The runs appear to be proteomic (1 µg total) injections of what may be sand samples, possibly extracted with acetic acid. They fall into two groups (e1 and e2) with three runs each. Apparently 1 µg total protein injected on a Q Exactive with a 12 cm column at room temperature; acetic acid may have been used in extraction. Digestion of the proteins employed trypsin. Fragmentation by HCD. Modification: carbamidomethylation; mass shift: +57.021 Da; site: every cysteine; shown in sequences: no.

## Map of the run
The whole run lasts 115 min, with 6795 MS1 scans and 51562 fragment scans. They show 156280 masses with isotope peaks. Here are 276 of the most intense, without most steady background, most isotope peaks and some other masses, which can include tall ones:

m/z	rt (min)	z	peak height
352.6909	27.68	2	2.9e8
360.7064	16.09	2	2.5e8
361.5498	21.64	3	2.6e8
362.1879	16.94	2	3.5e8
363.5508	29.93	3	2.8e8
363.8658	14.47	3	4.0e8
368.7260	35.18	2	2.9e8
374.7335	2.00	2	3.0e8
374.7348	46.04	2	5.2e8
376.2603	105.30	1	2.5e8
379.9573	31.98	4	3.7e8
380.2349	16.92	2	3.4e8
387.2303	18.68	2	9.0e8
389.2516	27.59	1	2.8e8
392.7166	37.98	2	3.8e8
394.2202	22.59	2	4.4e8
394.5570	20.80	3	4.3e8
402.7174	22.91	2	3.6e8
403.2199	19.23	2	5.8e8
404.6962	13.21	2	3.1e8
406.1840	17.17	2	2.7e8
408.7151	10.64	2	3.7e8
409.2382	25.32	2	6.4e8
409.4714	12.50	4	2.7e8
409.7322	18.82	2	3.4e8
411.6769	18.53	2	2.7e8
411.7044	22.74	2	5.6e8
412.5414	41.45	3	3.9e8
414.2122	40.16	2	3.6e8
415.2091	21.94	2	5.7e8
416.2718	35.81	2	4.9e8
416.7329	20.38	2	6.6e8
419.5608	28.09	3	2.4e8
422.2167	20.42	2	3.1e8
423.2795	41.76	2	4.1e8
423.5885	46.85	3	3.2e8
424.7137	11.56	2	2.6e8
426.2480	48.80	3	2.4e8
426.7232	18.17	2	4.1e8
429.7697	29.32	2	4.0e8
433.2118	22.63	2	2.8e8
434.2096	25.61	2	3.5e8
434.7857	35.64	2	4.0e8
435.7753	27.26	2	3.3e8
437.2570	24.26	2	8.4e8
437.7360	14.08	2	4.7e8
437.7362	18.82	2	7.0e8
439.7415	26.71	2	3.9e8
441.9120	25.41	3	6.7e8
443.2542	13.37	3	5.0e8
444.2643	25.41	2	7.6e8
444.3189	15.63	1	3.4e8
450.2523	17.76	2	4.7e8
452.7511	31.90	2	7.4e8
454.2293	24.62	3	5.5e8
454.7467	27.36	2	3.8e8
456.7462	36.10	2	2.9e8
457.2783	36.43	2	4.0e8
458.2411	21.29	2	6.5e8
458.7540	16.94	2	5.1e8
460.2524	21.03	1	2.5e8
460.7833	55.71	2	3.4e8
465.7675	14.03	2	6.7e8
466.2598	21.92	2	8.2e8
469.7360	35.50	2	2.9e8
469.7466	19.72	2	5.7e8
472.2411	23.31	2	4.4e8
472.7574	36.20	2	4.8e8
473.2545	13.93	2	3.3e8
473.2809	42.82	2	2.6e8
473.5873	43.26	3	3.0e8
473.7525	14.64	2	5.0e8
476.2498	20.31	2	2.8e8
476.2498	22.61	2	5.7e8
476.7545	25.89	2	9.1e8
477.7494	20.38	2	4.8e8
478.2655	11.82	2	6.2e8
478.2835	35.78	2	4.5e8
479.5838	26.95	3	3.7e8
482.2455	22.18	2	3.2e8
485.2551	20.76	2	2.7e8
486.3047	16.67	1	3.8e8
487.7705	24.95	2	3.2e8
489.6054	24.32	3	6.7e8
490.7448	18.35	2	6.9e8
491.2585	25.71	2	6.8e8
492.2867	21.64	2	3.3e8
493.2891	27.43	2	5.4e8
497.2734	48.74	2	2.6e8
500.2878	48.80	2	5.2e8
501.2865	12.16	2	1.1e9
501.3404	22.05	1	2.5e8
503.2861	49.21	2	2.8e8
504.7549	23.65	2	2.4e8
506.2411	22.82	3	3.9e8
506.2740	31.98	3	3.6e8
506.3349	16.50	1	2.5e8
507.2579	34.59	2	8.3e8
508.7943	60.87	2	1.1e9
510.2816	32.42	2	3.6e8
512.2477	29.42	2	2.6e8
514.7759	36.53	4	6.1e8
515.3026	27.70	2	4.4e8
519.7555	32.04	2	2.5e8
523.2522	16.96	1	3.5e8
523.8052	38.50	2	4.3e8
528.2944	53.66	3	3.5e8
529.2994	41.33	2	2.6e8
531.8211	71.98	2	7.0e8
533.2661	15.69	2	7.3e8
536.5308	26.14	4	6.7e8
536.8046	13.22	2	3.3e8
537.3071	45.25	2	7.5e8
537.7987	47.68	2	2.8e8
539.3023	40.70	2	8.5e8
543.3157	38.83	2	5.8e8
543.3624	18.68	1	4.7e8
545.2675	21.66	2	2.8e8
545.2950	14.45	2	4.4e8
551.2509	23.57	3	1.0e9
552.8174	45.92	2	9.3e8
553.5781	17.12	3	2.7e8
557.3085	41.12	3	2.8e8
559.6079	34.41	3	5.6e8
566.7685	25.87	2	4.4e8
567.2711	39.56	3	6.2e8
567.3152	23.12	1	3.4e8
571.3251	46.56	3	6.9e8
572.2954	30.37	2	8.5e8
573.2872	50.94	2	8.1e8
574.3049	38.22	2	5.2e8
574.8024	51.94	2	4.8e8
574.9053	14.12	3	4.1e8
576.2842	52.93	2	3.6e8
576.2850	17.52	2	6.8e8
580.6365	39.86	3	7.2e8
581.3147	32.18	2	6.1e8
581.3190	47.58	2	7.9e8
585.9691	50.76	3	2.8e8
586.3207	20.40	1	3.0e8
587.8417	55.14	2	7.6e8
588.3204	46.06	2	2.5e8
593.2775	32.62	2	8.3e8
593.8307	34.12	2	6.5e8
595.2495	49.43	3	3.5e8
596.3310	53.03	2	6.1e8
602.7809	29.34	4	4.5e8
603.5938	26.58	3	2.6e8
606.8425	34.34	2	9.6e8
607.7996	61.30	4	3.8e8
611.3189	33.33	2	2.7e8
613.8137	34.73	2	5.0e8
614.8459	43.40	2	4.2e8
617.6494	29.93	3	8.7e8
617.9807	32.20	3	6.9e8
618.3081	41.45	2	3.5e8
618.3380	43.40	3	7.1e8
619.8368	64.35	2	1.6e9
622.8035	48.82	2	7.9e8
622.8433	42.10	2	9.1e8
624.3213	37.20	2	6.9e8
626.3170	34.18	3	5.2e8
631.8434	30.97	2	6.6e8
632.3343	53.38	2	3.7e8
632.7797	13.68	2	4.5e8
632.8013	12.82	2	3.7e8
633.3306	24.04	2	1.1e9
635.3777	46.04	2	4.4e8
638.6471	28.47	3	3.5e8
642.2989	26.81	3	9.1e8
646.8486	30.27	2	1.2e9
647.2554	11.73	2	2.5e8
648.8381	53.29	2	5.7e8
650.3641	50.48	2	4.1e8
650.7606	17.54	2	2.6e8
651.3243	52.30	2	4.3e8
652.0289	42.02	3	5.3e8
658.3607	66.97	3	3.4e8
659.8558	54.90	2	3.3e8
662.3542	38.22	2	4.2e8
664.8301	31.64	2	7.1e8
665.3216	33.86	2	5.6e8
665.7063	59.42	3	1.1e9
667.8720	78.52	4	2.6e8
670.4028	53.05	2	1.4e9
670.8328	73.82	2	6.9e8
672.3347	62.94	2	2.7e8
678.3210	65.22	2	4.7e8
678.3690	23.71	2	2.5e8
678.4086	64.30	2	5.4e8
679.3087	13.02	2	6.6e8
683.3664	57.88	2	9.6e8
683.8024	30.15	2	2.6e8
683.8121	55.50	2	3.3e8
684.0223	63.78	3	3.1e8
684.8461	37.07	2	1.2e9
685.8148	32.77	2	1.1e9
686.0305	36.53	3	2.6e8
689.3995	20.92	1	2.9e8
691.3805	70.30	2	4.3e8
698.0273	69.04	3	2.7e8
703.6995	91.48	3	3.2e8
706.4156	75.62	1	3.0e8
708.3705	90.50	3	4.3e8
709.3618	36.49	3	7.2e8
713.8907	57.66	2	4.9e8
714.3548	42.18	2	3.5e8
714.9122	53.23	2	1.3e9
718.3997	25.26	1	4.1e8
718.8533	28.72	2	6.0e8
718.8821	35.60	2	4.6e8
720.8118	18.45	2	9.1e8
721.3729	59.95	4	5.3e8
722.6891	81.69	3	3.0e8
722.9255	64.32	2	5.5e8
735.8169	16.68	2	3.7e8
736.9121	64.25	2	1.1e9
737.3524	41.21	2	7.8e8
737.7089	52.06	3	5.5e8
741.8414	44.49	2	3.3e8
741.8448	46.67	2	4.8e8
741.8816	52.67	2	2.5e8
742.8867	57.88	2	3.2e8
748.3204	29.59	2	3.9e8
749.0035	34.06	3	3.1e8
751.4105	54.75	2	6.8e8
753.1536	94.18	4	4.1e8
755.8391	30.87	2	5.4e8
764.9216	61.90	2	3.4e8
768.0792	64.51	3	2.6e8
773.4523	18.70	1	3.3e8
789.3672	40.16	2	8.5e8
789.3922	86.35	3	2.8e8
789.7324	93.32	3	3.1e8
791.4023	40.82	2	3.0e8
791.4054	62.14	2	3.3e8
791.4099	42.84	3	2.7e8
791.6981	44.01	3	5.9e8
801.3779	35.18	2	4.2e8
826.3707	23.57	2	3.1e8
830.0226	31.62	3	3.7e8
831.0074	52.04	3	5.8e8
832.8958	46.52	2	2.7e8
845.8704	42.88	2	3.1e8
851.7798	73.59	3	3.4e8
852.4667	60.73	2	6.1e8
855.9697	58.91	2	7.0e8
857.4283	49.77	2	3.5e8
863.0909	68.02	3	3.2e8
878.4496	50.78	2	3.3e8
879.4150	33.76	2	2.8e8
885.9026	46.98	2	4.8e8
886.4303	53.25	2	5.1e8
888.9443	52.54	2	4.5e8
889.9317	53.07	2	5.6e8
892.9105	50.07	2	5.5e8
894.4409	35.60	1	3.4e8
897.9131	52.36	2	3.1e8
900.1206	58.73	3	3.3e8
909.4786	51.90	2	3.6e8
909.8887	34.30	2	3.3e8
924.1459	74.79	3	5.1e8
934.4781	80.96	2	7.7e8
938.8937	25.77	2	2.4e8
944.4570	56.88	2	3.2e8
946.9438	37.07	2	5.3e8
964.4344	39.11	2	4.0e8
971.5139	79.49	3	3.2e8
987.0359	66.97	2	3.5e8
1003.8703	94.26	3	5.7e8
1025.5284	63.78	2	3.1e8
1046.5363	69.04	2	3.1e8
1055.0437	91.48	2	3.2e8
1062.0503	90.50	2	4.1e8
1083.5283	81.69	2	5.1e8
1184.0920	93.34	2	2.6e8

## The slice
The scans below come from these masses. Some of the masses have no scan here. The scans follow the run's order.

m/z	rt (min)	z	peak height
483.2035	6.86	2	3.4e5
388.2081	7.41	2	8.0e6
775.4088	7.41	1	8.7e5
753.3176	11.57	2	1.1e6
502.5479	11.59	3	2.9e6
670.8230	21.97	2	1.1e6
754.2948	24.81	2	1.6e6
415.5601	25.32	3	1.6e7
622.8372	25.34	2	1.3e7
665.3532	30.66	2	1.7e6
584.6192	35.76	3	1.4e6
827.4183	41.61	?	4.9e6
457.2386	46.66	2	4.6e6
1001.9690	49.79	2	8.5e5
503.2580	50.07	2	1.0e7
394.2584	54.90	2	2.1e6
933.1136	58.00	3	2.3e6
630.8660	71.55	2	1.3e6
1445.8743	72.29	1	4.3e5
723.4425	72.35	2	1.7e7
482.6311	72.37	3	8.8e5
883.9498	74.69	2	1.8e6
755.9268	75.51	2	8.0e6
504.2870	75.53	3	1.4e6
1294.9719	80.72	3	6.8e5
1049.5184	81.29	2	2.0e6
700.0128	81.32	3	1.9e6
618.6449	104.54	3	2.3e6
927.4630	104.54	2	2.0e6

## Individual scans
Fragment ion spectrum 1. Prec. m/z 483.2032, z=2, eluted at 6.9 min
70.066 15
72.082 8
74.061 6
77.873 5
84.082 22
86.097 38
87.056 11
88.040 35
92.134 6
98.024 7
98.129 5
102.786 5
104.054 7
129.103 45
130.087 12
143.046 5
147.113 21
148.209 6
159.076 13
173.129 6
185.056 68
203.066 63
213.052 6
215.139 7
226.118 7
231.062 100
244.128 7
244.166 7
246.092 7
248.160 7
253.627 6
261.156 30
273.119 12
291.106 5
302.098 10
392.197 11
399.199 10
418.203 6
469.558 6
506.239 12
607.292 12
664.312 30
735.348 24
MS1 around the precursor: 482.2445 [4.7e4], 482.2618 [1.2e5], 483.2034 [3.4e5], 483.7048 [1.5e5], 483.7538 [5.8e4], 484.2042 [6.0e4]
Interpretation: DDAGTNMNK (0.99)
Fragment matches:
70.066 15 none
72.082 8 none
74.061 6 immonium T
77.873 5 none
84.082 22 immonium K-NH3
86.097 38 none
87.056 11 immonium N
88.040 35 a1+
92.134 6 none
98.024 7 none
98.129 5 none
102.786 5 none
104.054 7 immonium M
129.103 45 y1-H2O+
130.087 12 y1-NH3+
143.046 5 none
147.113 21 y1+
148.209 6 none
159.076 13 internal GT
173.129 6 none
185.056 68 none
203.066 63 a2+
213.052 6 b2-H2O+
215.139 7 none
226.118 7 none
231.062 100 b2+
244.128 7 y2-NH3+
244.166 7 none
246.092 7 internal NM
248.160 7 none
253.627 6 y4++
261.156 30 y2+
273.119 12 internal GTN
291.106 5 none
302.098 10 b3+
392.197 11 y3+
399.199 10 none
418.203 6 none
469.558 6 none
506.239 12 y4+
607.292 12 y5+
664.312 30 y6+
735.348 24 y7+

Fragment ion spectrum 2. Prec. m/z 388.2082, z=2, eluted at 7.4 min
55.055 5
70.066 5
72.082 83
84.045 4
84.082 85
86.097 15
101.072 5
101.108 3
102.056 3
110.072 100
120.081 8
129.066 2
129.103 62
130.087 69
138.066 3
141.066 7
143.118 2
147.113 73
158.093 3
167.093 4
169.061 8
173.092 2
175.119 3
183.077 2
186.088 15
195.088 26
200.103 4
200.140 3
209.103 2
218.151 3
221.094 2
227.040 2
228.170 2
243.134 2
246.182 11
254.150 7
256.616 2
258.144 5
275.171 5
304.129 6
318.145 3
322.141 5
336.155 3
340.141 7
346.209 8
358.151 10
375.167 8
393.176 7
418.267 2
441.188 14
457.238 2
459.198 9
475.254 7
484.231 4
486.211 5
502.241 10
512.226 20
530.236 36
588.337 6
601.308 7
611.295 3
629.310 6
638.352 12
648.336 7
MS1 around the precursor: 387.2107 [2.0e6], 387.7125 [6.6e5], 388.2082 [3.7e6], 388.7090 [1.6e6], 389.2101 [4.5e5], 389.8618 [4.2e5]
Interpretation: HGYTAVK (0.99)
Fragment matches:
55.055 5 none
70.066 5 none
72.082 83 immonium V
84.045 4 none
84.082 85 immonium K-NH3
86.097 15 none
101.072 5 none
101.108 3 immonium K
102.056 3 none
110.072 100 immonium H
120.081 8 none
129.066 2 none
129.103 62 y1-H2O+
130.087 69 y1-NH3+
138.066 3 none
141.066 7 none
143.118 2 none
147.113 73 y1+
158.093 3 none
167.093 4 a2+
169.061 8 none
173.092 2 internal TA
175.119 3 none
183.077 2 none
186.088 15 none
195.088 26 b2+
200.103 4 none
200.140 3 none
209.103 2 none
218.151 3 none
221.094 2 internal GY
227.040 2 none
228.170 2 y2-H2O+
243.134 2 none
246.182 11 y2+
254.150 7 none
256.616 2 b5-H2O++
258.144 5 none
275.171 5 none
304.129 6 internal GYT-H2O
318.145 3 internal YTA-H2O
322.141 5 internal GYT
336.155 3 internal YTA
340.141 7 b3-H2O+
346.209 8 none
358.151 10 b3+
375.167 8 none
393.176 7 internal GYTA
418.267 2 y4+
441.188 14 b4-H2O+
457.238 2 none
459.198 9 b4+
475.254 7 none
484.231 4 none
486.211 5 none
502.241 10 a5+
512.226 20 b5-H2O+
530.236 36 b5+
588.337 6 none
601.308 7 a6+
611.295 3 b6-H2O+
629.310 6 b6+
638.352 12 y6+
648.336 7 none

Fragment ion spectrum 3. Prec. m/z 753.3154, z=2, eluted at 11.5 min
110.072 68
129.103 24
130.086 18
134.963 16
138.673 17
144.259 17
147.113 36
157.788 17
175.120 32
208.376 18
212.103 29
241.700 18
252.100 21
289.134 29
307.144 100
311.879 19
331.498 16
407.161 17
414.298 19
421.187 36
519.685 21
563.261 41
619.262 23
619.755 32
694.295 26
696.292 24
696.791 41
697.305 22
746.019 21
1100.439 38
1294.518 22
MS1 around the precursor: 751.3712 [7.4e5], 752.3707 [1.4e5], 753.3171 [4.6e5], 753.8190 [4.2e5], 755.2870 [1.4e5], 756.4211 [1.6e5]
Interpretation: NPGHDQYMAANCK (0.99)
Fragment matches:
110.072 68 immonium H
129.103 24 y1-H2O+
130.086 18 y1-NH3+
134.963 16 none
138.673 17 none
144.259 17 none
147.113 36 y1+
157.788 17 none
175.120 32 none
208.376 18 none
212.103 29 b2+
241.700 18 none
252.100 21 b3-NH3+
289.134 29 y2-H2O+
307.144 100 y2+
311.879 19 none
331.498 16 none
407.161 17 none
414.298 19 none
421.187 36 y3+
519.685 21 none
563.261 41 y5+
619.262 23 y10++
619.755 32 none
694.295 26 y6+
696.292 24 y12++
696.791 41 y12++ 13C
697.305 22 none
746.019 21 none
1100.439 38 y9+
1294.518 22 y11+

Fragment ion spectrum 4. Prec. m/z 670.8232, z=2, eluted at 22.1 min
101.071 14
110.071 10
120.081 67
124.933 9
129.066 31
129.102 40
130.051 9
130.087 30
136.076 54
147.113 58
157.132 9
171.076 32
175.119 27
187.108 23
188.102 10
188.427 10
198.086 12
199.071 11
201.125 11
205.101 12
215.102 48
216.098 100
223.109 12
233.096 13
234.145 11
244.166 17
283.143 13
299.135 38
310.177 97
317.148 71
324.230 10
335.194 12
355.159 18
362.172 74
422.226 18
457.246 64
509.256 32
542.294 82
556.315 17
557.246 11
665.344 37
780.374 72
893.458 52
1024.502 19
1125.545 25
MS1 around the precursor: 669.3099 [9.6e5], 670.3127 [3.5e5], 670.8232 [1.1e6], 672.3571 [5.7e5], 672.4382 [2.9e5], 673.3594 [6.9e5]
Interpretation: TNTMIDGVSSTSK (0.99)
Fragment matches:
101.071 14 none
110.071 10 none
120.081 67 none
124.933 9 none
129.066 31 none
129.102 40 y1-H2O+
130.051 9 none
130.087 30 y1-NH3+
136.076 54 none
147.113 58 y1+
157.132 9 none
171.076 32 none
175.119 27 none
187.108 23 internal VS
188.102 10 a2+
188.427 10 none
198.086 12 b2-H2O+
199.071 11 b2-NH3+
201.125 11 none
205.101 12 internal TM-CO
215.102 48 none
216.098 100 b2+
223.109 12 none
233.096 13 internal TM
234.145 11 y2+
244.166 17 none
283.143 13 none
299.135 38 b3-H2O+
310.177 97 none
317.148 71 b3+
324.230 10 none
335.194 12 y3+
355.159 18 none
362.172 74 none
422.226 18 y4+
457.246 64 none
509.256 32 y5+
542.294 82 none
556.315 17 none
557.246 11 none
665.344 37 y7+
780.374 72 y8+
893.458 52 y9+
1024.502 19 y10+
1125.545 25 y11+

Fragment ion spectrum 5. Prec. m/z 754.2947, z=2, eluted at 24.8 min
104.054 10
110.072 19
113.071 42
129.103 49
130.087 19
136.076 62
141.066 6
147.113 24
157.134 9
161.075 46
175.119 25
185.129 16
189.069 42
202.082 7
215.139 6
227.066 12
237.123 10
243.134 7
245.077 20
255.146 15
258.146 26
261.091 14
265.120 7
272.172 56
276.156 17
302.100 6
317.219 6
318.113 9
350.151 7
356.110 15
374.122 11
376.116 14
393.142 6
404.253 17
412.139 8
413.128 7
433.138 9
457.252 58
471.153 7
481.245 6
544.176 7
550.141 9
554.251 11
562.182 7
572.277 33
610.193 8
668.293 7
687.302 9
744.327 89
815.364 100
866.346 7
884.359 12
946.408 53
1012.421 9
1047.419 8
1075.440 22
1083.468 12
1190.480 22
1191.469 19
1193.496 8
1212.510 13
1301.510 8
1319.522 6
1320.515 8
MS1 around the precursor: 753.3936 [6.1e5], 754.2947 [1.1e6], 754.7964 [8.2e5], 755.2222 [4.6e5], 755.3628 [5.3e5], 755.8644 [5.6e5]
Interpretation: GMEDEMAGDDGQPR (0.99)
Fragment matches:
104.054 10 immonium M
110.072 19 none
113.071 42 none
129.103 49 none
130.087 19 none
136.076 62 none
141.066 6 none
147.113 24 none
157.134 9 none
161.075 46 a2+
175.119 25 y1+
185.129 16 none
189.069 42 b2+
202.082 7 none
215.139 6 none
227.066 12 internal ED-H2O
237.123 10 none
243.134 7 none
245.077 20 internal ED
255.146 15 y2-NH3+
258.146 26 none
261.091 14 internal ME
265.120 7 none
272.172 56 y2+
276.156 17 none
302.100 6 none
317.219 6 none
318.113 9 b3+
350.151 7 none
356.110 15 internal EDE-H2O
374.122 11 internal EDE
376.116 14 internal MED
393.142 6 none
404.253 17 none
412.139 8 none
413.128 7 none
433.138 9 b4+
457.252 58 y4+
471.153 7 none
481.245 6 none
544.176 7 b5-H2O+
550.141 9 none
554.251 11 none
562.182 7 b5+
572.277 33 y5+
610.193 8 none
668.293 7 none
687.302 9 y6+
744.327 89 y7+
815.364 100 y8+
866.346 7 none
884.359 12 none
946.408 53 y9+
1012.421 9 none
1047.419 8 none
1075.440 22 y10+
1083.468 12 none
1190.480 22 y11+
1191.469 19 none
1193.496 8 none
1212.510 13 none
1301.510 8 y12-H2O+
1319.522 6 y12+
1320.515 8 y12+ 13C

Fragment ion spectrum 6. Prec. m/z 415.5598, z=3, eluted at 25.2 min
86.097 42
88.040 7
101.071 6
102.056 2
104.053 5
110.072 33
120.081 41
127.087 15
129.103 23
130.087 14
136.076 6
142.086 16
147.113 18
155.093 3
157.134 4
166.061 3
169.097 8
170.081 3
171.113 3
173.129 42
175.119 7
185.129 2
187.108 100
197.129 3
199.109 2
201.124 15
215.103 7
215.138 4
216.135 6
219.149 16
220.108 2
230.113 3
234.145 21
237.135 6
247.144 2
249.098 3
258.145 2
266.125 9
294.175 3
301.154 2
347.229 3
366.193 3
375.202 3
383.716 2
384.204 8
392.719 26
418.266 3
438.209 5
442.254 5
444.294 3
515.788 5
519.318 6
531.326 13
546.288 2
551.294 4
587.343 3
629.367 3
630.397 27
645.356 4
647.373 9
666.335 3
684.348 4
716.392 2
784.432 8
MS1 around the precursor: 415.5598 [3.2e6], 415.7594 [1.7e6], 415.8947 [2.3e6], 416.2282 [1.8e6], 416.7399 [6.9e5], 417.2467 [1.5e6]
Interpretation: DVFVHQTAISK (0.99)
Fragment matches:
86.097 42 immonium L/I
88.040 7 a1+
101.071 6 immonium Q
102.056 2 none
104.053 5 none
110.072 33 immonium H
120.081 41 immonium F
127.087 15 none
129.103 23 y1-H2O+
130.087 14 y1-NH3+
136.076 6 none
142.086 16 none
147.113 18 y1+
155.093 3 none
157.134 4 internal AI-CO
166.061 3 none
169.097 8 none
170.081 3 none
171.113 3 none
173.129 42 none
175.119 7 none
185.129 2 internal AI
187.108 100 a2+
197.129 3 none
199.109 2 none
201.124 15 y4-NH3++
215.103 7 b2+
215.138 4 none
216.135 6 y2-H2O+
219.149 16 internal VF-CO
220.108 2 none
230.113 3 internal QT
234.145 21 y2+
237.135 6 internal VH
247.144 2 internal VF
249.098 3 none
258.145 2 none
266.125 9 internal HQ
294.175 3 none
301.154 2 none
347.229 3 y3+
366.193 3 none
375.202 3 none
383.716 2 y7-H2O++
384.204 8 y7-NH3++
392.719 26 y7++
418.266 3 y4+
438.209 5 internal HQTA
442.254 5 y8++
444.294 3 none
515.788 5 y9++
519.318 6 y5+
531.326 13 none
546.288 2 none
551.294 4 none
587.343 3 none
629.367 3 y6-H2O+
630.397 27 none
645.356 4 none
647.373 9 y6+
666.335 3 none
684.348 4 none
716.392 2 none
784.432 8 y7+

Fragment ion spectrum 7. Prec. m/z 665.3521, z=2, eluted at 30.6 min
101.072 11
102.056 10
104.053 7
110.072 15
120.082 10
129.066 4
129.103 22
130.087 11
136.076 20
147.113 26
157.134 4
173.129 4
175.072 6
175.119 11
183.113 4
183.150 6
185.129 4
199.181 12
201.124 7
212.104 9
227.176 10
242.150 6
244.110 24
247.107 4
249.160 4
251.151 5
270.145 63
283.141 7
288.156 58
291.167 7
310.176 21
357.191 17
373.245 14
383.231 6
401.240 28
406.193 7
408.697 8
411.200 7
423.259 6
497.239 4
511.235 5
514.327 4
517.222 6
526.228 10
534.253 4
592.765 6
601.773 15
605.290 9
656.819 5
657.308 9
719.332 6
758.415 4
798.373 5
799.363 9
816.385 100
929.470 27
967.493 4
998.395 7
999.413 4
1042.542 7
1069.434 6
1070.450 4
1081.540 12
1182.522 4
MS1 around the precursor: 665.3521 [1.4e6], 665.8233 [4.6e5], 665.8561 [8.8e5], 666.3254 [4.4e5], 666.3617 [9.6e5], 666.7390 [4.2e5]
Interpretation: SSLIIPNAQDSGK (0.90)
Fragment matches:
101.072 11 immonium Q
102.056 10 none
104.053 7 none
110.072 15 none
120.082 10 none
129.066 4 none
129.103 22 y1-H2O+
130.087 11 y1-NH3+
136.076 20 none
147.113 26 y1+
157.134 4 none
173.129 4 internal SL-CO
175.072 6 b2+
175.119 11 none
183.113 4 internal SL-H2O
183.150 6 none
185.129 4 none
199.181 12 internal LI-CO
201.124 7 internal SL
212.104 9 internal PN
227.176 10 internal LI
242.150 6 none
244.110 24 none
247.107 4 none
249.160 4 none
251.151 5 none
270.145 63 b3-H2O+
283.141 7 internal PNA
288.156 58 b3+
291.167 7 y3+
310.176 21 none
357.191 17 none
373.245 14 a4+
383.231 6 b4-H2O+
401.240 28 b4+
406.193 7 y4+
408.697 8 y8++
411.200 7 internal PNAQ
423.259 6 none
497.239 4 none
511.235 5 none
514.327 4 b5+
517.222 6 y5-NH3+
526.228 10 internal PNAQD
534.253 4 y5+
592.765 6 none
601.773 15 none
605.290 9 y6+
656.819 5 none
657.308 9 none
719.332 6 y7+
758.415 4 none
798.373 5 y8-H2O+
799.363 9 y8-NH3+
816.385 100 y8+
929.470 27 y9+
967.493 4 none
998.395 7 none
999.413 4 none
1042.542 7 none
1069.434 6 none
1070.450 4 none
1081.540 12 none
1182.522 4 none

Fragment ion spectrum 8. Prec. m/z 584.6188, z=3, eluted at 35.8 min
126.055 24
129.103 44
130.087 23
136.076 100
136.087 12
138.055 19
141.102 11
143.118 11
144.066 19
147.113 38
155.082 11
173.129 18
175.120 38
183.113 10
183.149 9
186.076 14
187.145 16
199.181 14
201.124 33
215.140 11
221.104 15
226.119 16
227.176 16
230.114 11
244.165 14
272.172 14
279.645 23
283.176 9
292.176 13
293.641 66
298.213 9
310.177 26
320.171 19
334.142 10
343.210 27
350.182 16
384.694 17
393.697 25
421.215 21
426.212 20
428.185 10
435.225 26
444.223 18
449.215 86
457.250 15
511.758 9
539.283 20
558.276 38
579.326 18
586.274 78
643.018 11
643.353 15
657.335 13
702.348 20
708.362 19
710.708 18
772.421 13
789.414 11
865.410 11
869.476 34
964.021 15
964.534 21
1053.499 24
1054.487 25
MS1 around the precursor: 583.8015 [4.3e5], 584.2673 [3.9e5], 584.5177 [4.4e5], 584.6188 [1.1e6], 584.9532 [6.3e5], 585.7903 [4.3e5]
Interpretation: [+26.0157]-HGVEHLSTYYTQYK (0.90)
Fragment matches:
126.055 24 none
129.103 44 y1-H2O+
130.087 23 y1-NH3+
136.076 100 immonium Y
136.087 12 a1+
138.055 19 none
141.102 11 none
143.118 11 none
144.066 19 none
147.113 38 y1+
155.082 11 none
173.129 18 internal LS-CO
175.120 38 none
183.113 10 internal LS-H2O
183.149 9 none
186.076 14 none
187.145 16 none
199.181 14 none
201.124 33 internal LS
215.140 11 none
221.104 15 b2+
226.119 16 none
227.176 16 none
230.114 11 internal TQ
244.165 14 none
272.172 14 none
279.645 23 none
283.176 9 none
292.176 13 a3+
293.641 66 b5++
298.213 9 none
310.177 26 y2+
320.171 19 b3+
334.142 10 none
343.210 27 none
350.182 16 b6++
384.694 17 b7-H2O++
393.697 25 b7++
421.215 21 none
426.212 20 none
428.185 10 internal TYY
435.225 26 none
444.223 18 b8++
449.215 86 b4+
457.250 15 none
511.758 9 none
539.283 20 y4+
558.276 38 a5+
579.326 18 none
586.274 78 b5+
643.018 11 none
643.353 15 none
657.335 13 none
702.348 20 y5+
708.362 19 none
710.708 18 none
772.421 13 none
789.414 11 none
865.410 11 y6+
869.476 34 none
964.021 15 none
964.534 21 none
1053.499 24 y8+
1054.487 25 none

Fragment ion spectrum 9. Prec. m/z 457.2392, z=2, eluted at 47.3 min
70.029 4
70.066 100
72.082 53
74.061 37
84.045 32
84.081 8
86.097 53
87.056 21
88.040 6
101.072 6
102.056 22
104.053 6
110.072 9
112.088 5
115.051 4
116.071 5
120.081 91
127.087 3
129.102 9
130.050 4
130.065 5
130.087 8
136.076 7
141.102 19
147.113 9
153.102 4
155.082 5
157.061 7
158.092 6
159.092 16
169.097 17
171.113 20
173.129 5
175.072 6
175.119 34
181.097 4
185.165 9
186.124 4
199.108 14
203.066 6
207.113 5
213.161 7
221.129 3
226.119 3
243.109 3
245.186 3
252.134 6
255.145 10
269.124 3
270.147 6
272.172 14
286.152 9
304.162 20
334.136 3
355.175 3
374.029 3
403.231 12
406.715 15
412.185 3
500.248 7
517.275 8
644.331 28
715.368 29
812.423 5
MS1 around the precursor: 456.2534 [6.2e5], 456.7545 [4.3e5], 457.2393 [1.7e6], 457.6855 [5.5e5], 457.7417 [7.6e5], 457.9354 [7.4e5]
Interpretation: TPAWWPR (0.99)
Fragment matches:
70.029 4 none
70.066 100 immonium P
72.082 53 none
74.061 37 a1+
84.045 32 none
84.081 8 none
86.097 53 none
87.056 21 none
88.040 6 none
101.072 6 none
102.056 22 none
104.053 6 none
110.072 9 none
112.088 5 immonium R-NH3
115.051 4 none
116.071 5 none
120.081 91 none
127.087 3 none
129.102 9 none
130.050 4 none
130.065 5 none
130.087 8 none
136.076 7 none
141.102 19 none
147.113 9 none
153.102 4 none
155.082 5 none
157.061 7 none
158.092 6 y1-NH3+
159.092 16 immonium W
169.097 17 none
171.113 20 a2+
173.129 5 none
175.072 6 none
175.119 34 y1+
181.097 4 b2-H2O+
185.165 9 none
186.124 4 none
199.108 14 b2+
203.066 6 none
207.113 5 none
213.161 7 none
221.129 3 none
226.119 3 none
243.109 3 none
245.186 3 none
252.134 6 b3-H2O+
255.145 10 y2-NH3+
269.124 3 none
270.147 6 b3+
272.172 14 y2+
286.152 9 none
304.162 20 none
334.136 3 none
355.175 3 internal PAW
374.029 3 none
403.231 12 none
406.715 15 y6++
412.185 3 none
500.248 7 none
517.275 8 none
644.331 28 y4+
715.368 29 y5+
812.423 5 y6+

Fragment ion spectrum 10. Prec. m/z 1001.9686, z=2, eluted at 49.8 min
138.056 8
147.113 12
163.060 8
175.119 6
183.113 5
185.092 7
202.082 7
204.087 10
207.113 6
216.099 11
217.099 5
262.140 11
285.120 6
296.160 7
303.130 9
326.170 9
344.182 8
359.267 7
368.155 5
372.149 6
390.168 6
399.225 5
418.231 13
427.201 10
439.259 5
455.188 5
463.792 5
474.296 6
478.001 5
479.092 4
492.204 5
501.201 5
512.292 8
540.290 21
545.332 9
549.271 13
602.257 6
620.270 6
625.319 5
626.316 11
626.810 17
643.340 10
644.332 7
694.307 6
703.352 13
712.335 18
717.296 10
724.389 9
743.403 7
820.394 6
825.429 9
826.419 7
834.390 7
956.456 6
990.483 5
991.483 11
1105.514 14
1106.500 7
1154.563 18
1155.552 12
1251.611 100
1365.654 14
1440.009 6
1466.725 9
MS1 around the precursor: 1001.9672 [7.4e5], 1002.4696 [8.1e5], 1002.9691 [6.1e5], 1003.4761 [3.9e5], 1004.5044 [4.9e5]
Interpretation: FSSNTTNPPTMIYMGVDK (0.99)
Fragment matches:
138.056 8 none
147.113 12 y1+
163.060 8 none
175.119 6 none
183.113 5 none
185.092 7 none
202.082 7 internal SN
204.087 10 none
207.113 6 a2+
216.099 11 internal NT
217.099 5 b2-H2O+
262.140 11 y2+
285.120 6 internal SNT-H2O
296.160 7 internal PPT
303.130 9 internal SNT
326.170 9 none
344.182 8 y3-NH3+
359.267 7 none
368.155 5 none
372.149 6 none
390.168 6 none
399.225 5 none
418.231 13 y4+
427.201 10 internal PPTM
439.259 5 none
455.188 5 none
463.792 5 none
474.296 6 none
478.001 5 none
479.092 4 none
492.204 5 none
501.201 5 none
512.292 8 none
540.290 21 internal PPTMI
545.332 9 none
549.271 13 y5+
602.257 6 none
620.270 6 b6-H2O+
625.319 5 none
626.316 11 y11++
626.810 17 none
643.340 10 none
644.332 7 none
694.307 6 none
703.352 13 internal PPTMIY
712.335 18 y6+
717.296 10 none
724.389 9 none
743.403 7 none
820.394 6 none
825.429 9 y7+
826.419 7 none
834.390 7 none
956.456 6 y8+
990.483 5 none
991.483 11 none
1105.514 14 none
1106.500 7 none
1154.563 18 y10+
1155.552 12 none
1251.611 100 y11+
1365.654 14 y12+
1440.009 6 none
1466.725 9 y13+

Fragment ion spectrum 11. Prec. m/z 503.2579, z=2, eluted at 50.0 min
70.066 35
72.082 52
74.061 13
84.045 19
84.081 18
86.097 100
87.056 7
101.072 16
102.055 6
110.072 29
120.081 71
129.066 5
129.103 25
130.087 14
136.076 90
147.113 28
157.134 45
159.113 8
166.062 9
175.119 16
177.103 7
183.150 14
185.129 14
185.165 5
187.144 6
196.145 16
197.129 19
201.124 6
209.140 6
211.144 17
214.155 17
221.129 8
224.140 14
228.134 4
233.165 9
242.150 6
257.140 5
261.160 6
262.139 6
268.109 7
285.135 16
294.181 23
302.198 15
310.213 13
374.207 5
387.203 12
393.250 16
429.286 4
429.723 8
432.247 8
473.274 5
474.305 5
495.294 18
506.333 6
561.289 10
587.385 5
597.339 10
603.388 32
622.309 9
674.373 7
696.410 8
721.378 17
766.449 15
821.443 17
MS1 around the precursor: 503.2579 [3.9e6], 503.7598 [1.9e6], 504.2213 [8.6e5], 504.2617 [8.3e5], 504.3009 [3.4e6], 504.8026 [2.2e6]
Interpretation: unidentified

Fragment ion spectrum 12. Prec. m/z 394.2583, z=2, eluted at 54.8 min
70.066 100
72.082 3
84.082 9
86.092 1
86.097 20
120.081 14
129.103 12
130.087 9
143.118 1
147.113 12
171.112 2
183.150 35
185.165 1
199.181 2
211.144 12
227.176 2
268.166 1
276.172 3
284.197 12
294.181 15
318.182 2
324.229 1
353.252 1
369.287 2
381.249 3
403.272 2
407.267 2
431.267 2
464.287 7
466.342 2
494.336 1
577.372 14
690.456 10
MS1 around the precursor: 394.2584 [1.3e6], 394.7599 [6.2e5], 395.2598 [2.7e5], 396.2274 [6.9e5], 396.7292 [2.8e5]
Interpretation: PLLGLFK (0.99)
Fragment matches:
70.066 100 immonium P
72.082 3 none
84.082 9 immonium K-NH3
86.092 1 none
86.097 20 immonium L/I
120.081 14 immonium F
129.103 12 y1-H2O+
130.087 9 y1-NH3+
143.118 1 internal LG-CO
147.113 12 y1+
171.112 2 internal LG
183.150 35 a2+
185.165 1 none
199.181 2 internal LL-CO
211.144 12 b2+
227.176 2 internal LL
268.166 1 none
276.172 3 y2-H2O+
284.197 12 internal LLG
294.181 15 y2+
318.182 2 internal GLF
324.229 1 b3+
353.252 1 none
369.287 2 none
381.249 3 b4+
403.272 2 none
407.267 2 y3+
431.267 2 internal LGLF
464.287 7 y4+
466.342 2 a5+
494.336 1 b5+
577.372 14 y5+
690.456 10 y6+

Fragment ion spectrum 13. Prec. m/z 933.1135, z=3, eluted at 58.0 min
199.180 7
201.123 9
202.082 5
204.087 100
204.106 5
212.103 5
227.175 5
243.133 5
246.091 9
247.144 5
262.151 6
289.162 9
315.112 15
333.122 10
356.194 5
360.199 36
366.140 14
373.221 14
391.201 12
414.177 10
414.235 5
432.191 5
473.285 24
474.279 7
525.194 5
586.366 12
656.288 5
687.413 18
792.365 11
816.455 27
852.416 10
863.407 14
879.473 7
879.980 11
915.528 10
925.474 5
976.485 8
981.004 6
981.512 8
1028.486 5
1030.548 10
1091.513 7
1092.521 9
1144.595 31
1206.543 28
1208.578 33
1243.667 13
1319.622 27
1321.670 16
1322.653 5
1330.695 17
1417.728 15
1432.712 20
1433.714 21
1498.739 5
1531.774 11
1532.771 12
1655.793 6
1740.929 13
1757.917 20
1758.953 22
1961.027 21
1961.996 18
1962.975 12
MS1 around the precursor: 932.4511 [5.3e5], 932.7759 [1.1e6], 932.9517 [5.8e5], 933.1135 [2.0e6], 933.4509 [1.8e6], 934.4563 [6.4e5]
Interpretation: LLNSSVNDVETLIANR plus an N-glycan near 1038 Da; its composition is open, taking the precursor as the M+1 isotope peak (0.90)
Fragment matches:
199.180 7 a2+
201.123 9 none
202.082 5 internal NS
204.087 100 HexNAc
204.106 5 none
212.103 5 none
227.175 5 b2+
243.133 5 none
246.091 9 none
247.144 5 none
262.151 6 none
289.162 9 y2+
315.112 15 none
333.122 10 none
356.194 5 none
360.199 36 y3+
366.140 14 HexHexNAc
373.221 14 none
391.201 12 none
414.177 10 none
414.235 5 none
432.191 5 none
473.285 24 y4+
474.279 7 none
525.194 5 none
586.366 12 y5+
656.288 5 none
687.413 18 y6+
792.365 11 none
816.455 27 y7+
852.416 10 none
863.407 14 none
879.473 7 Y0++
879.980 11 Y0++ 13C
915.528 10 y8+
925.474 5 none
976.485 8 none
981.004 6 Y1++
981.512 8 Y1++ 13C
1028.486 5 none
1030.548 10 y9+
1091.513 7 none
1092.521 9 none
1144.595 31 y10+
1206.543 28 none
1208.578 33 none
1243.667 13 y11+
1319.622 27 none
1321.670 16 none
1322.653 5 none
1330.695 17 y12+
1417.728 15 y13+
1432.712 20 none
1433.714 21 none
1498.739 5 none
1531.774 11 y14+
1532.771 12 y14+ 13C
1655.793 6 none
1740.929 13 none
1757.917 20 none
1758.953 22 none
1961.027 21 Y1+
1961.996 18 none
1962.975 12 none

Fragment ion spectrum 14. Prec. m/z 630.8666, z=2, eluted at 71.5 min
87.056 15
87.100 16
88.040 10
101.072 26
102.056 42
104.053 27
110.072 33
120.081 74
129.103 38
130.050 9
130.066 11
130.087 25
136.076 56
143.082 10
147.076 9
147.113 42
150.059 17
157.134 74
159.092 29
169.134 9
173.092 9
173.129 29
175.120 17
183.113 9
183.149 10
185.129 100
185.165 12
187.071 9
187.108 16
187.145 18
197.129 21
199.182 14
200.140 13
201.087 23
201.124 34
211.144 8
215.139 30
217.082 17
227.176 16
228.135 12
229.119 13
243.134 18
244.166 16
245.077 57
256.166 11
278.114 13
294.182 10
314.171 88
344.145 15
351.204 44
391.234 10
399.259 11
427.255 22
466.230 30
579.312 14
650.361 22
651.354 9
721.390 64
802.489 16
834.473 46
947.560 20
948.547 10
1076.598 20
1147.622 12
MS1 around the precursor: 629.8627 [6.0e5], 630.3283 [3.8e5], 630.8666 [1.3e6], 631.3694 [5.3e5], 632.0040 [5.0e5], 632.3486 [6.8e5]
Interpretation: IAELLAAIDGFK (0.99)
Fragment matches:
87.056 15 none
87.100 16 none
88.040 10 immonium D
101.072 26 none
102.056 42 immonium E
104.053 27 none
110.072 33 none
120.081 74 immonium F
129.103 38 y1-H2O+
130.050 9 none
130.066 11 none
130.087 25 y1-NH3+
136.076 56 none
143.082 10 internal AA
147.076 9 none
147.113 42 y1+
150.059 17 none
157.134 74 a2+
159.092 29 none
169.134 9 none
173.092 9 internal AE-CO
173.129 29 none
175.120 17 none
183.113 9 none
183.149 10 none
185.129 100 b2+
185.165 12 none
187.071 9 none
187.108 16 none
187.145 18 none
197.129 21 none
199.182 14 internal LL-CO
200.140 13 none
201.087 23 internal AE
201.124 34 internal ID-CO
211.144 8 none
215.139 30 internal EL-CO
217.082 17 none
227.176 16 internal LL
228.135 12 none
229.119 13 internal ID
243.134 18 internal EL
244.166 16 none
245.077 57 none
256.166 11 internal LAA
278.114 13 none
294.182 10 y2+
314.171 88 b3+
344.145 15 none
351.204 44 y3+
391.234 10 none
399.259 11 a4+
427.255 22 b4+
466.230 30 y4+
579.312 14 y5+
650.361 22 none
651.354 9 none
721.390 64 y7+
802.489 16 none
834.473 46 y8+
947.560 20 y9+
948.547 10 none
1076.598 20 y10+
1147.622 12 none

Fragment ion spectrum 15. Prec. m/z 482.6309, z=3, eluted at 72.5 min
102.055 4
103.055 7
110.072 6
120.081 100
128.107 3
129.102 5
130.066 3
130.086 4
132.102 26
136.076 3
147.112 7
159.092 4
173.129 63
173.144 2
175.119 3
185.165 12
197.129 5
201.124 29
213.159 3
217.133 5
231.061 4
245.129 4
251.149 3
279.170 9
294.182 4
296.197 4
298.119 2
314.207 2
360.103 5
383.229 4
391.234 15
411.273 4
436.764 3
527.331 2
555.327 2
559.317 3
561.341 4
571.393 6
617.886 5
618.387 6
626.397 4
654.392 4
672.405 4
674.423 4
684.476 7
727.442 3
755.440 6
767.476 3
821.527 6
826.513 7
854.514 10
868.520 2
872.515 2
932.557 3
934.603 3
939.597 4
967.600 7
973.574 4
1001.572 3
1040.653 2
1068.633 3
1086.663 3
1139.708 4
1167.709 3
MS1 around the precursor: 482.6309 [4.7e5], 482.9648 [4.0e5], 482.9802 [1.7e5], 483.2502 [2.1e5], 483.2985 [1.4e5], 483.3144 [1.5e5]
Interpretation: SIISLTTRPVVFL (0.99)
Fragment matches:
102.055 4 none
103.055 7 none
110.072 6 none
120.081 100 immonium F
128.107 3 none
129.102 5 none
130.066 3 none
130.086 4 none
132.102 26 y1+
136.076 3 none
147.112 7 none
159.092 4 none
173.129 63 a2+
173.144 2 none
175.119 3 none
185.165 12 none
197.129 5 internal PV
201.124 29 b2+
213.159 3 none
217.133 5 none
231.061 4 none
245.129 4 none
251.149 3 none
279.170 9 y2+
294.182 4 none
296.197 4 b3-H2O+
298.119 2 none
314.207 2 b3+
360.103 5 none
383.229 4 b4-H2O+
391.234 15 none
411.273 4 none
436.764 3 b8++
527.331 2 none
555.327 2 none
559.317 3 none
561.341 4 none
571.393 6 none
617.886 5 none
618.387 6 none
626.397 4 none
654.392 4 none
672.405 4 none
674.423 4 none
684.476 7 none
727.442 3 none
755.440 6 none
767.476 3 none
821.527 6 none
826.513 7 none
854.514 10 b8-H2O+
868.520 2 none
872.515 2 b8+
932.557 3 y8+
934.603 3 none
939.597 4 none
967.600 7 none
973.574 4 none
1001.572 3 none
1040.653 2 none
1068.633 3 b10+
1086.663 3 none
1139.708 4 a11+
1167.709 3 b11+

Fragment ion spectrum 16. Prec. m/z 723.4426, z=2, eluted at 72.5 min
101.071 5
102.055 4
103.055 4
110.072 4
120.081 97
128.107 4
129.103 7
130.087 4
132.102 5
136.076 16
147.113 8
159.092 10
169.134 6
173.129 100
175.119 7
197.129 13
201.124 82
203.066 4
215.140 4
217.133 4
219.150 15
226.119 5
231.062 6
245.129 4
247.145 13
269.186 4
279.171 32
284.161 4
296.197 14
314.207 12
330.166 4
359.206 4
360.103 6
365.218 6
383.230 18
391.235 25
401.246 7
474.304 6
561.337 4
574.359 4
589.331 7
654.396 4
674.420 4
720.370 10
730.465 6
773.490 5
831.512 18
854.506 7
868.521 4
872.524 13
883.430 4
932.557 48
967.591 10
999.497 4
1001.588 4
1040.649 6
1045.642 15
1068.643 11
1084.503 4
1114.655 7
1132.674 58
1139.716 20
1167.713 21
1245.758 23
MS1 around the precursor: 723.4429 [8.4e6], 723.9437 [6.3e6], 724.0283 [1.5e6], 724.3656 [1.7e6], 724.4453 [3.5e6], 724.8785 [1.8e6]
Same neutral mass as scan 15, at another charge and at about the same time. Shared peaks include that scan's b2+, b3+, b8+, b10+, b11+, y1+, y2+ and y8+.
Interpretation: SIISLTTRPVVFL (0.99)
Fragment matches:
101.071 5 none
102.055 4 none
103.055 4 none
110.072 4 none
120.081 97 immonium F
128.107 4 none
129.103 7 none
130.087 4 none
132.102 5 y1+
136.076 16 none
147.113 8 none
159.092 10 none
169.134 6 internal PV-CO
173.129 100 a2+
175.119 7 none
197.129 13 internal PV
201.124 82 b2+
203.066 4 none
215.140 4 internal LT
217.133 4 none
219.150 15 internal VF-CO
226.119 5 none
231.062 6 none
245.129 4 none
247.145 13 internal VF
269.186 4 none
279.171 32 y2+
284.161 4 none
296.197 14 b3-H2O+
314.207 12 b3+
330.166 4 none
359.206 4 internal TTR
360.103 6 none
365.218 6 none
383.230 18 b4-H2O+
391.235 25 none
401.246 7 none
474.304 6 none
561.337 4 none
574.359 4 y5+
589.331 7 none
654.396 4 none
674.420 4 none
720.370 10 none
730.465 6 y6+
773.490 5 none
831.512 18 y7+
854.506 7 b8-H2O+
868.521 4 none
872.524 13 b8+
883.430 4 none
932.557 48 y8+
967.591 10 none
999.497 4 none
1001.588 4 none
1040.649 6 a10+
1045.642 15 y9+
1068.643 11 b10+
1084.503 4 none
1114.655 7 y10-H2O+
1132.674 58 y10+
1139.716 20 a11+
1167.713 21 b11+
1245.758 23 y11+

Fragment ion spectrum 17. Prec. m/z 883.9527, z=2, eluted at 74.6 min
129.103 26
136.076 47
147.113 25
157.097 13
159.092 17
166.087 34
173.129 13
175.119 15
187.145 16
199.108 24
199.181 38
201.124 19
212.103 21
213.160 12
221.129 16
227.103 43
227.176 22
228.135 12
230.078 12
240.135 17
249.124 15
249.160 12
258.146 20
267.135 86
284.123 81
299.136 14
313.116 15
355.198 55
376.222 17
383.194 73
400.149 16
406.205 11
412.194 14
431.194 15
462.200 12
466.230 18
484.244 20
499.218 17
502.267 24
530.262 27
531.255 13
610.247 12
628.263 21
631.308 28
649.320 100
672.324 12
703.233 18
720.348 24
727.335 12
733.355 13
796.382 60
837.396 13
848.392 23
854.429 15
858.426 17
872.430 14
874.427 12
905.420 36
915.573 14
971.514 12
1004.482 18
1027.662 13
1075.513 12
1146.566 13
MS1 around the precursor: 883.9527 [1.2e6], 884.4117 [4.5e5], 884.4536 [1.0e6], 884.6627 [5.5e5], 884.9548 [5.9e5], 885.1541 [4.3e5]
Interpretation: LIESNDTVVFPEGVTF (0.90)
Fragment matches:
129.103 26 none
136.076 47 none
147.113 25 none
157.097 13 none
159.092 17 none
166.087 34 y1+
173.129 13 none
175.119 15 none
187.145 16 none
199.108 24 none
199.181 38 a2+
201.124 19 none
212.103 21 none
213.160 12 none
221.129 16 none
227.103 43 none
227.176 22 b2+
228.135 12 none
230.078 12 none
240.135 17 internal GVT-H2O
249.124 15 y2-H2O+
249.160 12 none
258.146 20 internal GVT
267.135 86 y2+
284.123 81 internal PEG
299.136 14 none
313.116 15 none
355.198 55 none
376.222 17 none
383.194 73 internal PEGV
400.149 16 none
406.205 11 none
412.194 14 none
431.194 15 internal FPEG
462.200 12 none
466.230 18 none
484.244 20 internal PEGVT
499.218 17 none
502.267 24 none
530.262 27 none
531.255 13 none
610.247 12 none
628.263 21 none
631.308 28 y6-H2O+
649.320 100 y6+
672.324 12 b6+
703.233 18 none
720.348 24 none
727.335 12 none
733.355 13 none
796.382 60 y7+
837.396 13 none
848.392 23 none
854.429 15 b8-H2O+
858.426 17 none
872.430 14 b8+
874.427 12 none
905.420 36 none
915.573 14 none
971.514 12 b9+
1004.482 18 none
1027.662 13 none
1075.513 12 none
1146.566 13 none

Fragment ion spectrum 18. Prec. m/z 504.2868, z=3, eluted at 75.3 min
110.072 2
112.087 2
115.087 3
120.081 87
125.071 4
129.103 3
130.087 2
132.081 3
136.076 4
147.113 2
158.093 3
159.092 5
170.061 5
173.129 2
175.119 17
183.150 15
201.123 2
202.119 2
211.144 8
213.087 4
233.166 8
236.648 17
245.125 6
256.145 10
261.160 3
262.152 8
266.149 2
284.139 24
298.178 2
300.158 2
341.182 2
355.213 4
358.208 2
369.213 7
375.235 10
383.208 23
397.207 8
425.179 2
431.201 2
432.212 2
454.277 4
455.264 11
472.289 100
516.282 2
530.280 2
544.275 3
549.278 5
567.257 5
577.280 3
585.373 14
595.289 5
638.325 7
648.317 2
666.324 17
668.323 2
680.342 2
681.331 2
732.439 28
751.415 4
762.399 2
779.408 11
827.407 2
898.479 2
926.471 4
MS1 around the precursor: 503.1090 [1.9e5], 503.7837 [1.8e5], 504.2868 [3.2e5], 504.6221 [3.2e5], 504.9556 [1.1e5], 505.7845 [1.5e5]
Interpretation: PWVPDAIFIPISR (0.99)
Fragment matches:
110.072 2 none
112.087 2 immonium R-NH3
115.087 3 none
120.081 87 immonium F
125.071 4 none
129.103 3 none
130.087 2 none
132.081 3 none
136.076 4 none
147.113 2 none
158.093 3 y1-NH3+
159.092 5 immonium W
170.061 5 none
173.129 2 internal IS-CO
175.119 17 y1+
183.150 15 internal IP-CO
201.123 2 internal IS
202.119 2 none
211.144 8 internal IP
213.087 4 internal PD
233.166 8 internal IF-CO
236.648 17 y4++
245.125 6 y2-NH3+
256.145 10 a2+
261.160 3 internal IF
262.152 8 y2+
266.149 2 none
284.139 24 b2+
298.178 2 internal PIS
300.158 2 internal DAI
341.182 2 none
355.213 4 a3+
358.208 2 y3-NH3+
369.213 7 none
375.235 10 y3+
383.208 23 b3+
397.207 8 internal PDAI
425.179 2 none
431.201 2 none
432.212 2 none
454.277 4 y4-H2O+
455.264 11 y4-NH3+
472.289 100 y4+
516.282 2 none
530.280 2 none
544.275 3 internal PDAIF
549.278 5 none
567.257 5 none
577.280 3 b5-H2O+
585.373 14 y5+
595.289 5 b5+
638.325 7 none
648.317 2 b6-H2O+
666.324 17 b6+
668.323 2 none
680.342 2 none
681.331 2 none
732.439 28 y6+
751.415 4 a7+
762.399 2 none
779.408 11 b7+
827.407 2 none
898.479 2 a8+
926.471 4 b8+

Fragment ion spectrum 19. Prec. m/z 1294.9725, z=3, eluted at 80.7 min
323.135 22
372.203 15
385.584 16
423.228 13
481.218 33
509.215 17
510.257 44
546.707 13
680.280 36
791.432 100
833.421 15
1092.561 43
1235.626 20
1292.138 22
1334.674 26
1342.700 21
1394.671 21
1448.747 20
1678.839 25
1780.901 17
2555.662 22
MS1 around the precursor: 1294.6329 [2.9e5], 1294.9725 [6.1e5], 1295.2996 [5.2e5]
Interpretation: EPNWNGPQEFTIGVEPIFQNHLSDNNLPAISFEK as its M+1 isotope (0.50)
Fragment matches:
323.135 22 b3-H2O+
372.203 15 none
385.584 16 none
423.228 13 y3+
481.218 33 none
509.215 17 b4-H2O+
510.257 44 y4+
546.707 13 none
680.280 36 b6-H2O+
791.432 100 y7+
833.421 15 none
1092.561 43 y19++
1235.626 20 none
1292.138 22 none
1334.674 26 y12+
1342.700 21 none
1394.671 21 none
1448.747 20 none
1678.839 25 none
1780.901 17 none
2555.662 22 none

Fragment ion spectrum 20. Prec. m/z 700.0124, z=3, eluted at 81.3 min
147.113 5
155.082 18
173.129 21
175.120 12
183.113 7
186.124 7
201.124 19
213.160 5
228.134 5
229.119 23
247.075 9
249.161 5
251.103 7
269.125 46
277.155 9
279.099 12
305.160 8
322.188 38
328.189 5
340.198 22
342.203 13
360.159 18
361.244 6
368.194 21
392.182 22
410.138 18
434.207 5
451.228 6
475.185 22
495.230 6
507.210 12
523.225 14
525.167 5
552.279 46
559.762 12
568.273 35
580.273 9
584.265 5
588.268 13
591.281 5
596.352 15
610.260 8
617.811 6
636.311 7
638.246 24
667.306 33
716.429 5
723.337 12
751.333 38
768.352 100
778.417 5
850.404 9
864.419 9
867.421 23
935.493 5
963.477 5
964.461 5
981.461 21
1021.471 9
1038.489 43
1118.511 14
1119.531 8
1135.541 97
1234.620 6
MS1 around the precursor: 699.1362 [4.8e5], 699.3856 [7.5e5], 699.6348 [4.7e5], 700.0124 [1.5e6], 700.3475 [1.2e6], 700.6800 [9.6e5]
Interpretation: IDIMDYIVPGNVTDTEFR (0.99)
Fragment matches:
147.113 5 none
155.082 18 internal PG
173.129 21 none
175.120 12 y1+
183.113 7 none
186.124 7 none
201.124 19 a2+
213.160 5 internal IV
228.134 5 none
229.119 23 b2+
247.075 9 internal MD
249.161 5 internal YI-CO
251.103 7 internal DY-CO
269.125 46 internal PGN
277.155 9 internal YI
279.099 12 internal DY
305.160 8 y2-NH3+
322.188 38 y2+
328.189 5 none
340.198 22 none
342.203 13 b3+
360.159 18 internal DIM
361.244 6 none
368.194 21 internal VPGN
392.182 22 internal DYI
410.138 18 internal MDY
434.207 5 none
451.228 6 y3+
475.185 22 internal DIMD
495.230 6 none
507.210 12 none
523.225 14 internal IMDY
525.167 5 none
552.279 46 y4+
559.762 12 y10-NH3++
568.273 35 y10++
580.273 9 none
584.265 5 internal PGNVTD
588.268 13 b5+
591.281 5 none
596.352 15 none
610.260 8 none
617.811 6 y11++
636.311 7 none
638.246 24 none
667.306 33 y5+
716.429 5 none
723.337 12 a6+
751.333 38 b6+
768.352 100 y6+
778.417 5 none
850.404 9 y7-NH3+
864.419 9 b7+
867.421 23 y7+
935.493 5 a8+
963.477 5 b8+
964.461 5 none
981.461 21 y8+
1021.471 9 y9-NH3+
1038.489 43 y9+
1118.511 14 y10-NH3+
1119.531 8 none
1135.541 97 y10+
1234.620 6 y11+

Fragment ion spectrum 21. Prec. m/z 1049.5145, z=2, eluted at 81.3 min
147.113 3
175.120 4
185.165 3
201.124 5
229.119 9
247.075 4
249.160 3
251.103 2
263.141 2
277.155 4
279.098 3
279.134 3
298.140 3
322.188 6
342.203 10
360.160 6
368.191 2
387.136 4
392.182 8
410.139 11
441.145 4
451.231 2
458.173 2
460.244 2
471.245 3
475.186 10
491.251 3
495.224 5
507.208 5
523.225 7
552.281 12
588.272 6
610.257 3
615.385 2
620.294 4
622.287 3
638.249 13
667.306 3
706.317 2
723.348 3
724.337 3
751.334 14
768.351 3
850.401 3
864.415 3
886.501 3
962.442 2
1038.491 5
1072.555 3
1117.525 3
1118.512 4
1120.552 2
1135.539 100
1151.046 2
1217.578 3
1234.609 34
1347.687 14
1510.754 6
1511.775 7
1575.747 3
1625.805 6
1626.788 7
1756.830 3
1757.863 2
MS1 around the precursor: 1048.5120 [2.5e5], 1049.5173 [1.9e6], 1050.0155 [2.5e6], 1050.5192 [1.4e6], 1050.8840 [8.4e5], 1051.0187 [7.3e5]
Same neutral mass as scan 20, at another charge and at about the same time. Recurring here: that scan's y2+, y3+, y4+, y5+, y6+, y9+, y10+ and y11+.
Interpretation: IDIMDYIVPGNVTDTEFR (0.99)
Fragment matches:
147.113 3 none
175.120 4 y1+
185.165 3 none
201.124 5 a2+
229.119 9 b2+
247.075 4 internal MD
249.160 3 internal YI-CO
251.103 2 internal DY-CO
263.141 2 none
277.155 4 internal YI
279.098 3 internal DY
279.134 3 none
298.140 3 none
322.188 6 y2+
342.203 10 b3+
360.160 6 internal DIM
368.191 2 none
387.136 4 none
392.182 8 internal DYI
410.139 11 internal MDY
441.145 4 none
451.231 2 y3+
458.173 2 none
460.244 2 none
471.245 3 none
475.186 10 internal DIMD
491.251 3 internal DYIV
495.224 5 none
507.208 5 none
523.225 7 internal IMDY
552.281 12 y4+
588.272 6 b5+
610.257 3 none
615.385 2 none
620.294 4 none
622.287 3 none
638.249 13 none
667.306 3 y5+
706.317 2 none
723.348 3 none
724.337 3 none
751.334 14 b6+
768.351 3 y6+
850.401 3 y7-NH3+
864.415 3 b7+
886.501 3 none
962.442 2 none
1038.491 5 y9+
1072.555 3 none
1117.525 3 y10-H2O+
1118.512 4 y10-NH3+
1120.552 2 none
1135.539 100 y10+
1151.046 2 none
1217.578 3 y11-NH3+
1234.609 34 y11+
1347.687 14 y12+
1510.754 6 y13+
1511.775 7 none
1575.747 3 none
1625.805 6 none
1626.788 7 none
1756.830 3 y15+
1757.863 2 none

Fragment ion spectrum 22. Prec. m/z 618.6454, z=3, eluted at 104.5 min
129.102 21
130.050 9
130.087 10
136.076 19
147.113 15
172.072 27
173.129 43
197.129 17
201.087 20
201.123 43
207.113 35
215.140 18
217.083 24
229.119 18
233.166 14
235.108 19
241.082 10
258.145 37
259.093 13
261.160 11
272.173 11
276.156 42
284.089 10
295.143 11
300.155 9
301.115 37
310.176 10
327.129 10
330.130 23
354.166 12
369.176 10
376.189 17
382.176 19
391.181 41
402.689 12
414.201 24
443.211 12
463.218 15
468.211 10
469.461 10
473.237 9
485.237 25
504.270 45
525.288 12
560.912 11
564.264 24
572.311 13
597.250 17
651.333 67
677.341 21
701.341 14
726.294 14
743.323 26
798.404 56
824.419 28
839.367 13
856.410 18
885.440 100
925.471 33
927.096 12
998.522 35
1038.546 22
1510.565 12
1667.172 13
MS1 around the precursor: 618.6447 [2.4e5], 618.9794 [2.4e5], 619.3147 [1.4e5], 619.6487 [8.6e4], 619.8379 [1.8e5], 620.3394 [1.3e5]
Interpretation: NGELAEELLSFFLDEK (0.99)
Fragment matches:
129.102 21 y1-H2O+
130.050 9 none
130.087 10 y1-NH3+
136.076 19 none
147.113 15 y1+
172.072 27 b2+
173.129 43 internal LS-CO
197.129 17 none
201.087 20 internal AE
201.123 43 internal LS
207.113 35 internal SF-CO
215.140 18 none
217.083 24 none
229.119 18 internal LD
233.166 14 internal FL-CO
235.108 19 internal SF
241.082 10 internal EE-H2O
258.145 37 y2-H2O+
259.093 13 internal EE
261.160 11 internal FL
272.173 11 none
276.156 42 y2+
284.089 10 b3-NH3+
295.143 11 internal FF
300.155 9 internal GEL
301.115 37 b3+
310.176 10 none
327.129 10 none
330.130 23 internal AEE
354.166 12 none
369.176 10 none
376.189 17 internal FLD
382.176 19 internal SFF
391.181 41 y3+
402.689 12 none
414.201 24 b4+
443.211 12 none
463.218 15 none
468.211 10 b5-NH3+
469.461 10 none
473.237 9 none
485.237 25 b5+
504.270 45 y4+
525.288 12 none
560.912 11 none
564.264 24 none
572.311 13 none
597.250 17 b6-NH3+
651.333 67 y5+
677.341 21 none
701.341 14 none
726.294 14 b7-NH3+
743.323 26 b7+
798.404 56 y6+
824.419 28 none
839.367 13 none
856.410 18 b8+
885.440 100 y7+
925.471 33 none
927.096 12 none
998.522 35 y8+
1038.546 22 none
1510.565 12 none
1667.172 13 none

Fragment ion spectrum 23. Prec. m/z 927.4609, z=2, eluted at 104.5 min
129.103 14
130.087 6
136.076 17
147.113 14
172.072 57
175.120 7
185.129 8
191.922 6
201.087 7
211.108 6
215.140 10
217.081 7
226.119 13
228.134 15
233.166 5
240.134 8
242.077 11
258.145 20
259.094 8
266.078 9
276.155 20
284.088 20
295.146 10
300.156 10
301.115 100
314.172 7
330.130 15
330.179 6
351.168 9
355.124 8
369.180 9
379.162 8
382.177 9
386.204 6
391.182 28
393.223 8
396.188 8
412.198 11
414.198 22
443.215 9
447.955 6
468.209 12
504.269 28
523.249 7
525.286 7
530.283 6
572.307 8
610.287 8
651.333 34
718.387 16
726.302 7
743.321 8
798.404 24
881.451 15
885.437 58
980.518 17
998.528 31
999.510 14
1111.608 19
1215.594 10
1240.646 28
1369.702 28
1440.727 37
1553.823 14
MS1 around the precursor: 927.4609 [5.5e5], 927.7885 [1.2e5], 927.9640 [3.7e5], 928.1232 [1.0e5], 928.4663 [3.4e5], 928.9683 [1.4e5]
Same neutral mass as scan 22, in a different charge state and at about the same time. Recurring here: that scan's y1+, y2+, y3+, y4+, y5+, y6+, y7+ and y8+.
Interpretation: NGELAEELLSFFLDEK (0.99)
Fragment matches:
129.103 14 y1-H2O+
130.087 6 y1-NH3+
136.076 17 none
147.113 14 y1+
172.072 57 b2+
175.120 7 none
185.129 8 internal LA
191.922 6 none
201.087 7 internal AE
211.108 6 none
215.140 10 none
217.081 7 none
226.119 13 none
228.134 15 none
233.166 5 none
240.134 8 none
242.077 11 none
258.145 20 y2-H2O+
259.094 8 internal EE
266.078 9 none
276.155 20 y2+
284.088 20 b3-NH3+
295.146 10 internal FF
300.156 10 internal GEL
301.115 100 b3+
314.172 7 internal ELA
330.130 15 internal AEE
330.179 6 none
351.168 9 none
355.124 8 none
369.180 9 none
379.162 8 none
382.177 9 internal SFF
386.204 6 a4+
391.182 28 y3+
393.223 8 none
396.188 8 b4-H2O+
412.198 11 none
414.198 22 b4+
443.215 9 internal ELAE
447.955 6 none
468.209 12 b5-NH3+
504.269 28 y4+
523.249 7 none
525.286 7 none
530.283 6 none
572.307 8 none
610.287 8 none
651.333 34 y5+
718.387 16 none
726.302 7 b7-NH3+
743.321 8 b7+
798.404 24 y6+
881.451 15 none
885.437 58 y7+
980.518 17 y8-H2O+
998.528 31 y8+
999.510 14 none
1111.608 19 y9+
1215.594 10 none
1240.646 28 y10+
1369.702 28 y11+
1440.727 37 y12+
1553.823 14 y13+

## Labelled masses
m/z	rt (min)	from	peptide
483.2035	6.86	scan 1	DDAGTNMNK
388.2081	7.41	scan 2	HGYTAVK
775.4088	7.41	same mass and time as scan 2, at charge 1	HGYTAVK
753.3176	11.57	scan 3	NPGHDQYMAANCK
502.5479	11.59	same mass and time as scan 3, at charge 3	NPGHDQYMAANCK
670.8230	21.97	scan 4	TNTMIDGVSSTSK
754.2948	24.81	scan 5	GMEDEMAGDDGQPR
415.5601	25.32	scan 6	DVFVHQTAISK
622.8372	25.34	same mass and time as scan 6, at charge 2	DVFVHQTAISK
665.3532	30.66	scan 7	SSLIIPNAQDSGK
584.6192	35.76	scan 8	[+26.0157]-HGVEHLSTYYTQYK
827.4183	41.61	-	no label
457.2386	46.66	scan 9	TPAWWPR
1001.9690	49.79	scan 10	FSSNTTNPPTMIYMGVDK
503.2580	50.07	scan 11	no label
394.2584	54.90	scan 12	PLLGLFK
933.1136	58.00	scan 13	LLNSSVNDVETLIANR carrying about 1038 Da of N-glycan of unsettled composition, taking the precursor as the M+1 isotope peak
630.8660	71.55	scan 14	IAELLAAIDGFK
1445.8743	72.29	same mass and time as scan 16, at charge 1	SIISLTTRPVVFL
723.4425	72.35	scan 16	SIISLTTRPVVFL
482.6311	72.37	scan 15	SIISLTTRPVVFL
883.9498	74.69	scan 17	LIESNDTVVFPEGVTF
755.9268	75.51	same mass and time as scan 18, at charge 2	PWVPDAIFIPISR
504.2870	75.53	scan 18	PWVPDAIFIPISR
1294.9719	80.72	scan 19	EPNWNGPQEFTIGVEPIFQNHLSDNNLPAISFEK as its M+1 isotope (only a guess)
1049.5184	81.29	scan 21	IDIMDYIVPGNVTDTEFR
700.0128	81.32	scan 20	IDIMDYIVPGNVTDTEFR
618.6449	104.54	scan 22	NGELAEELLSFFLDEK
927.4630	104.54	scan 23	NGELAEELLSFFLDEK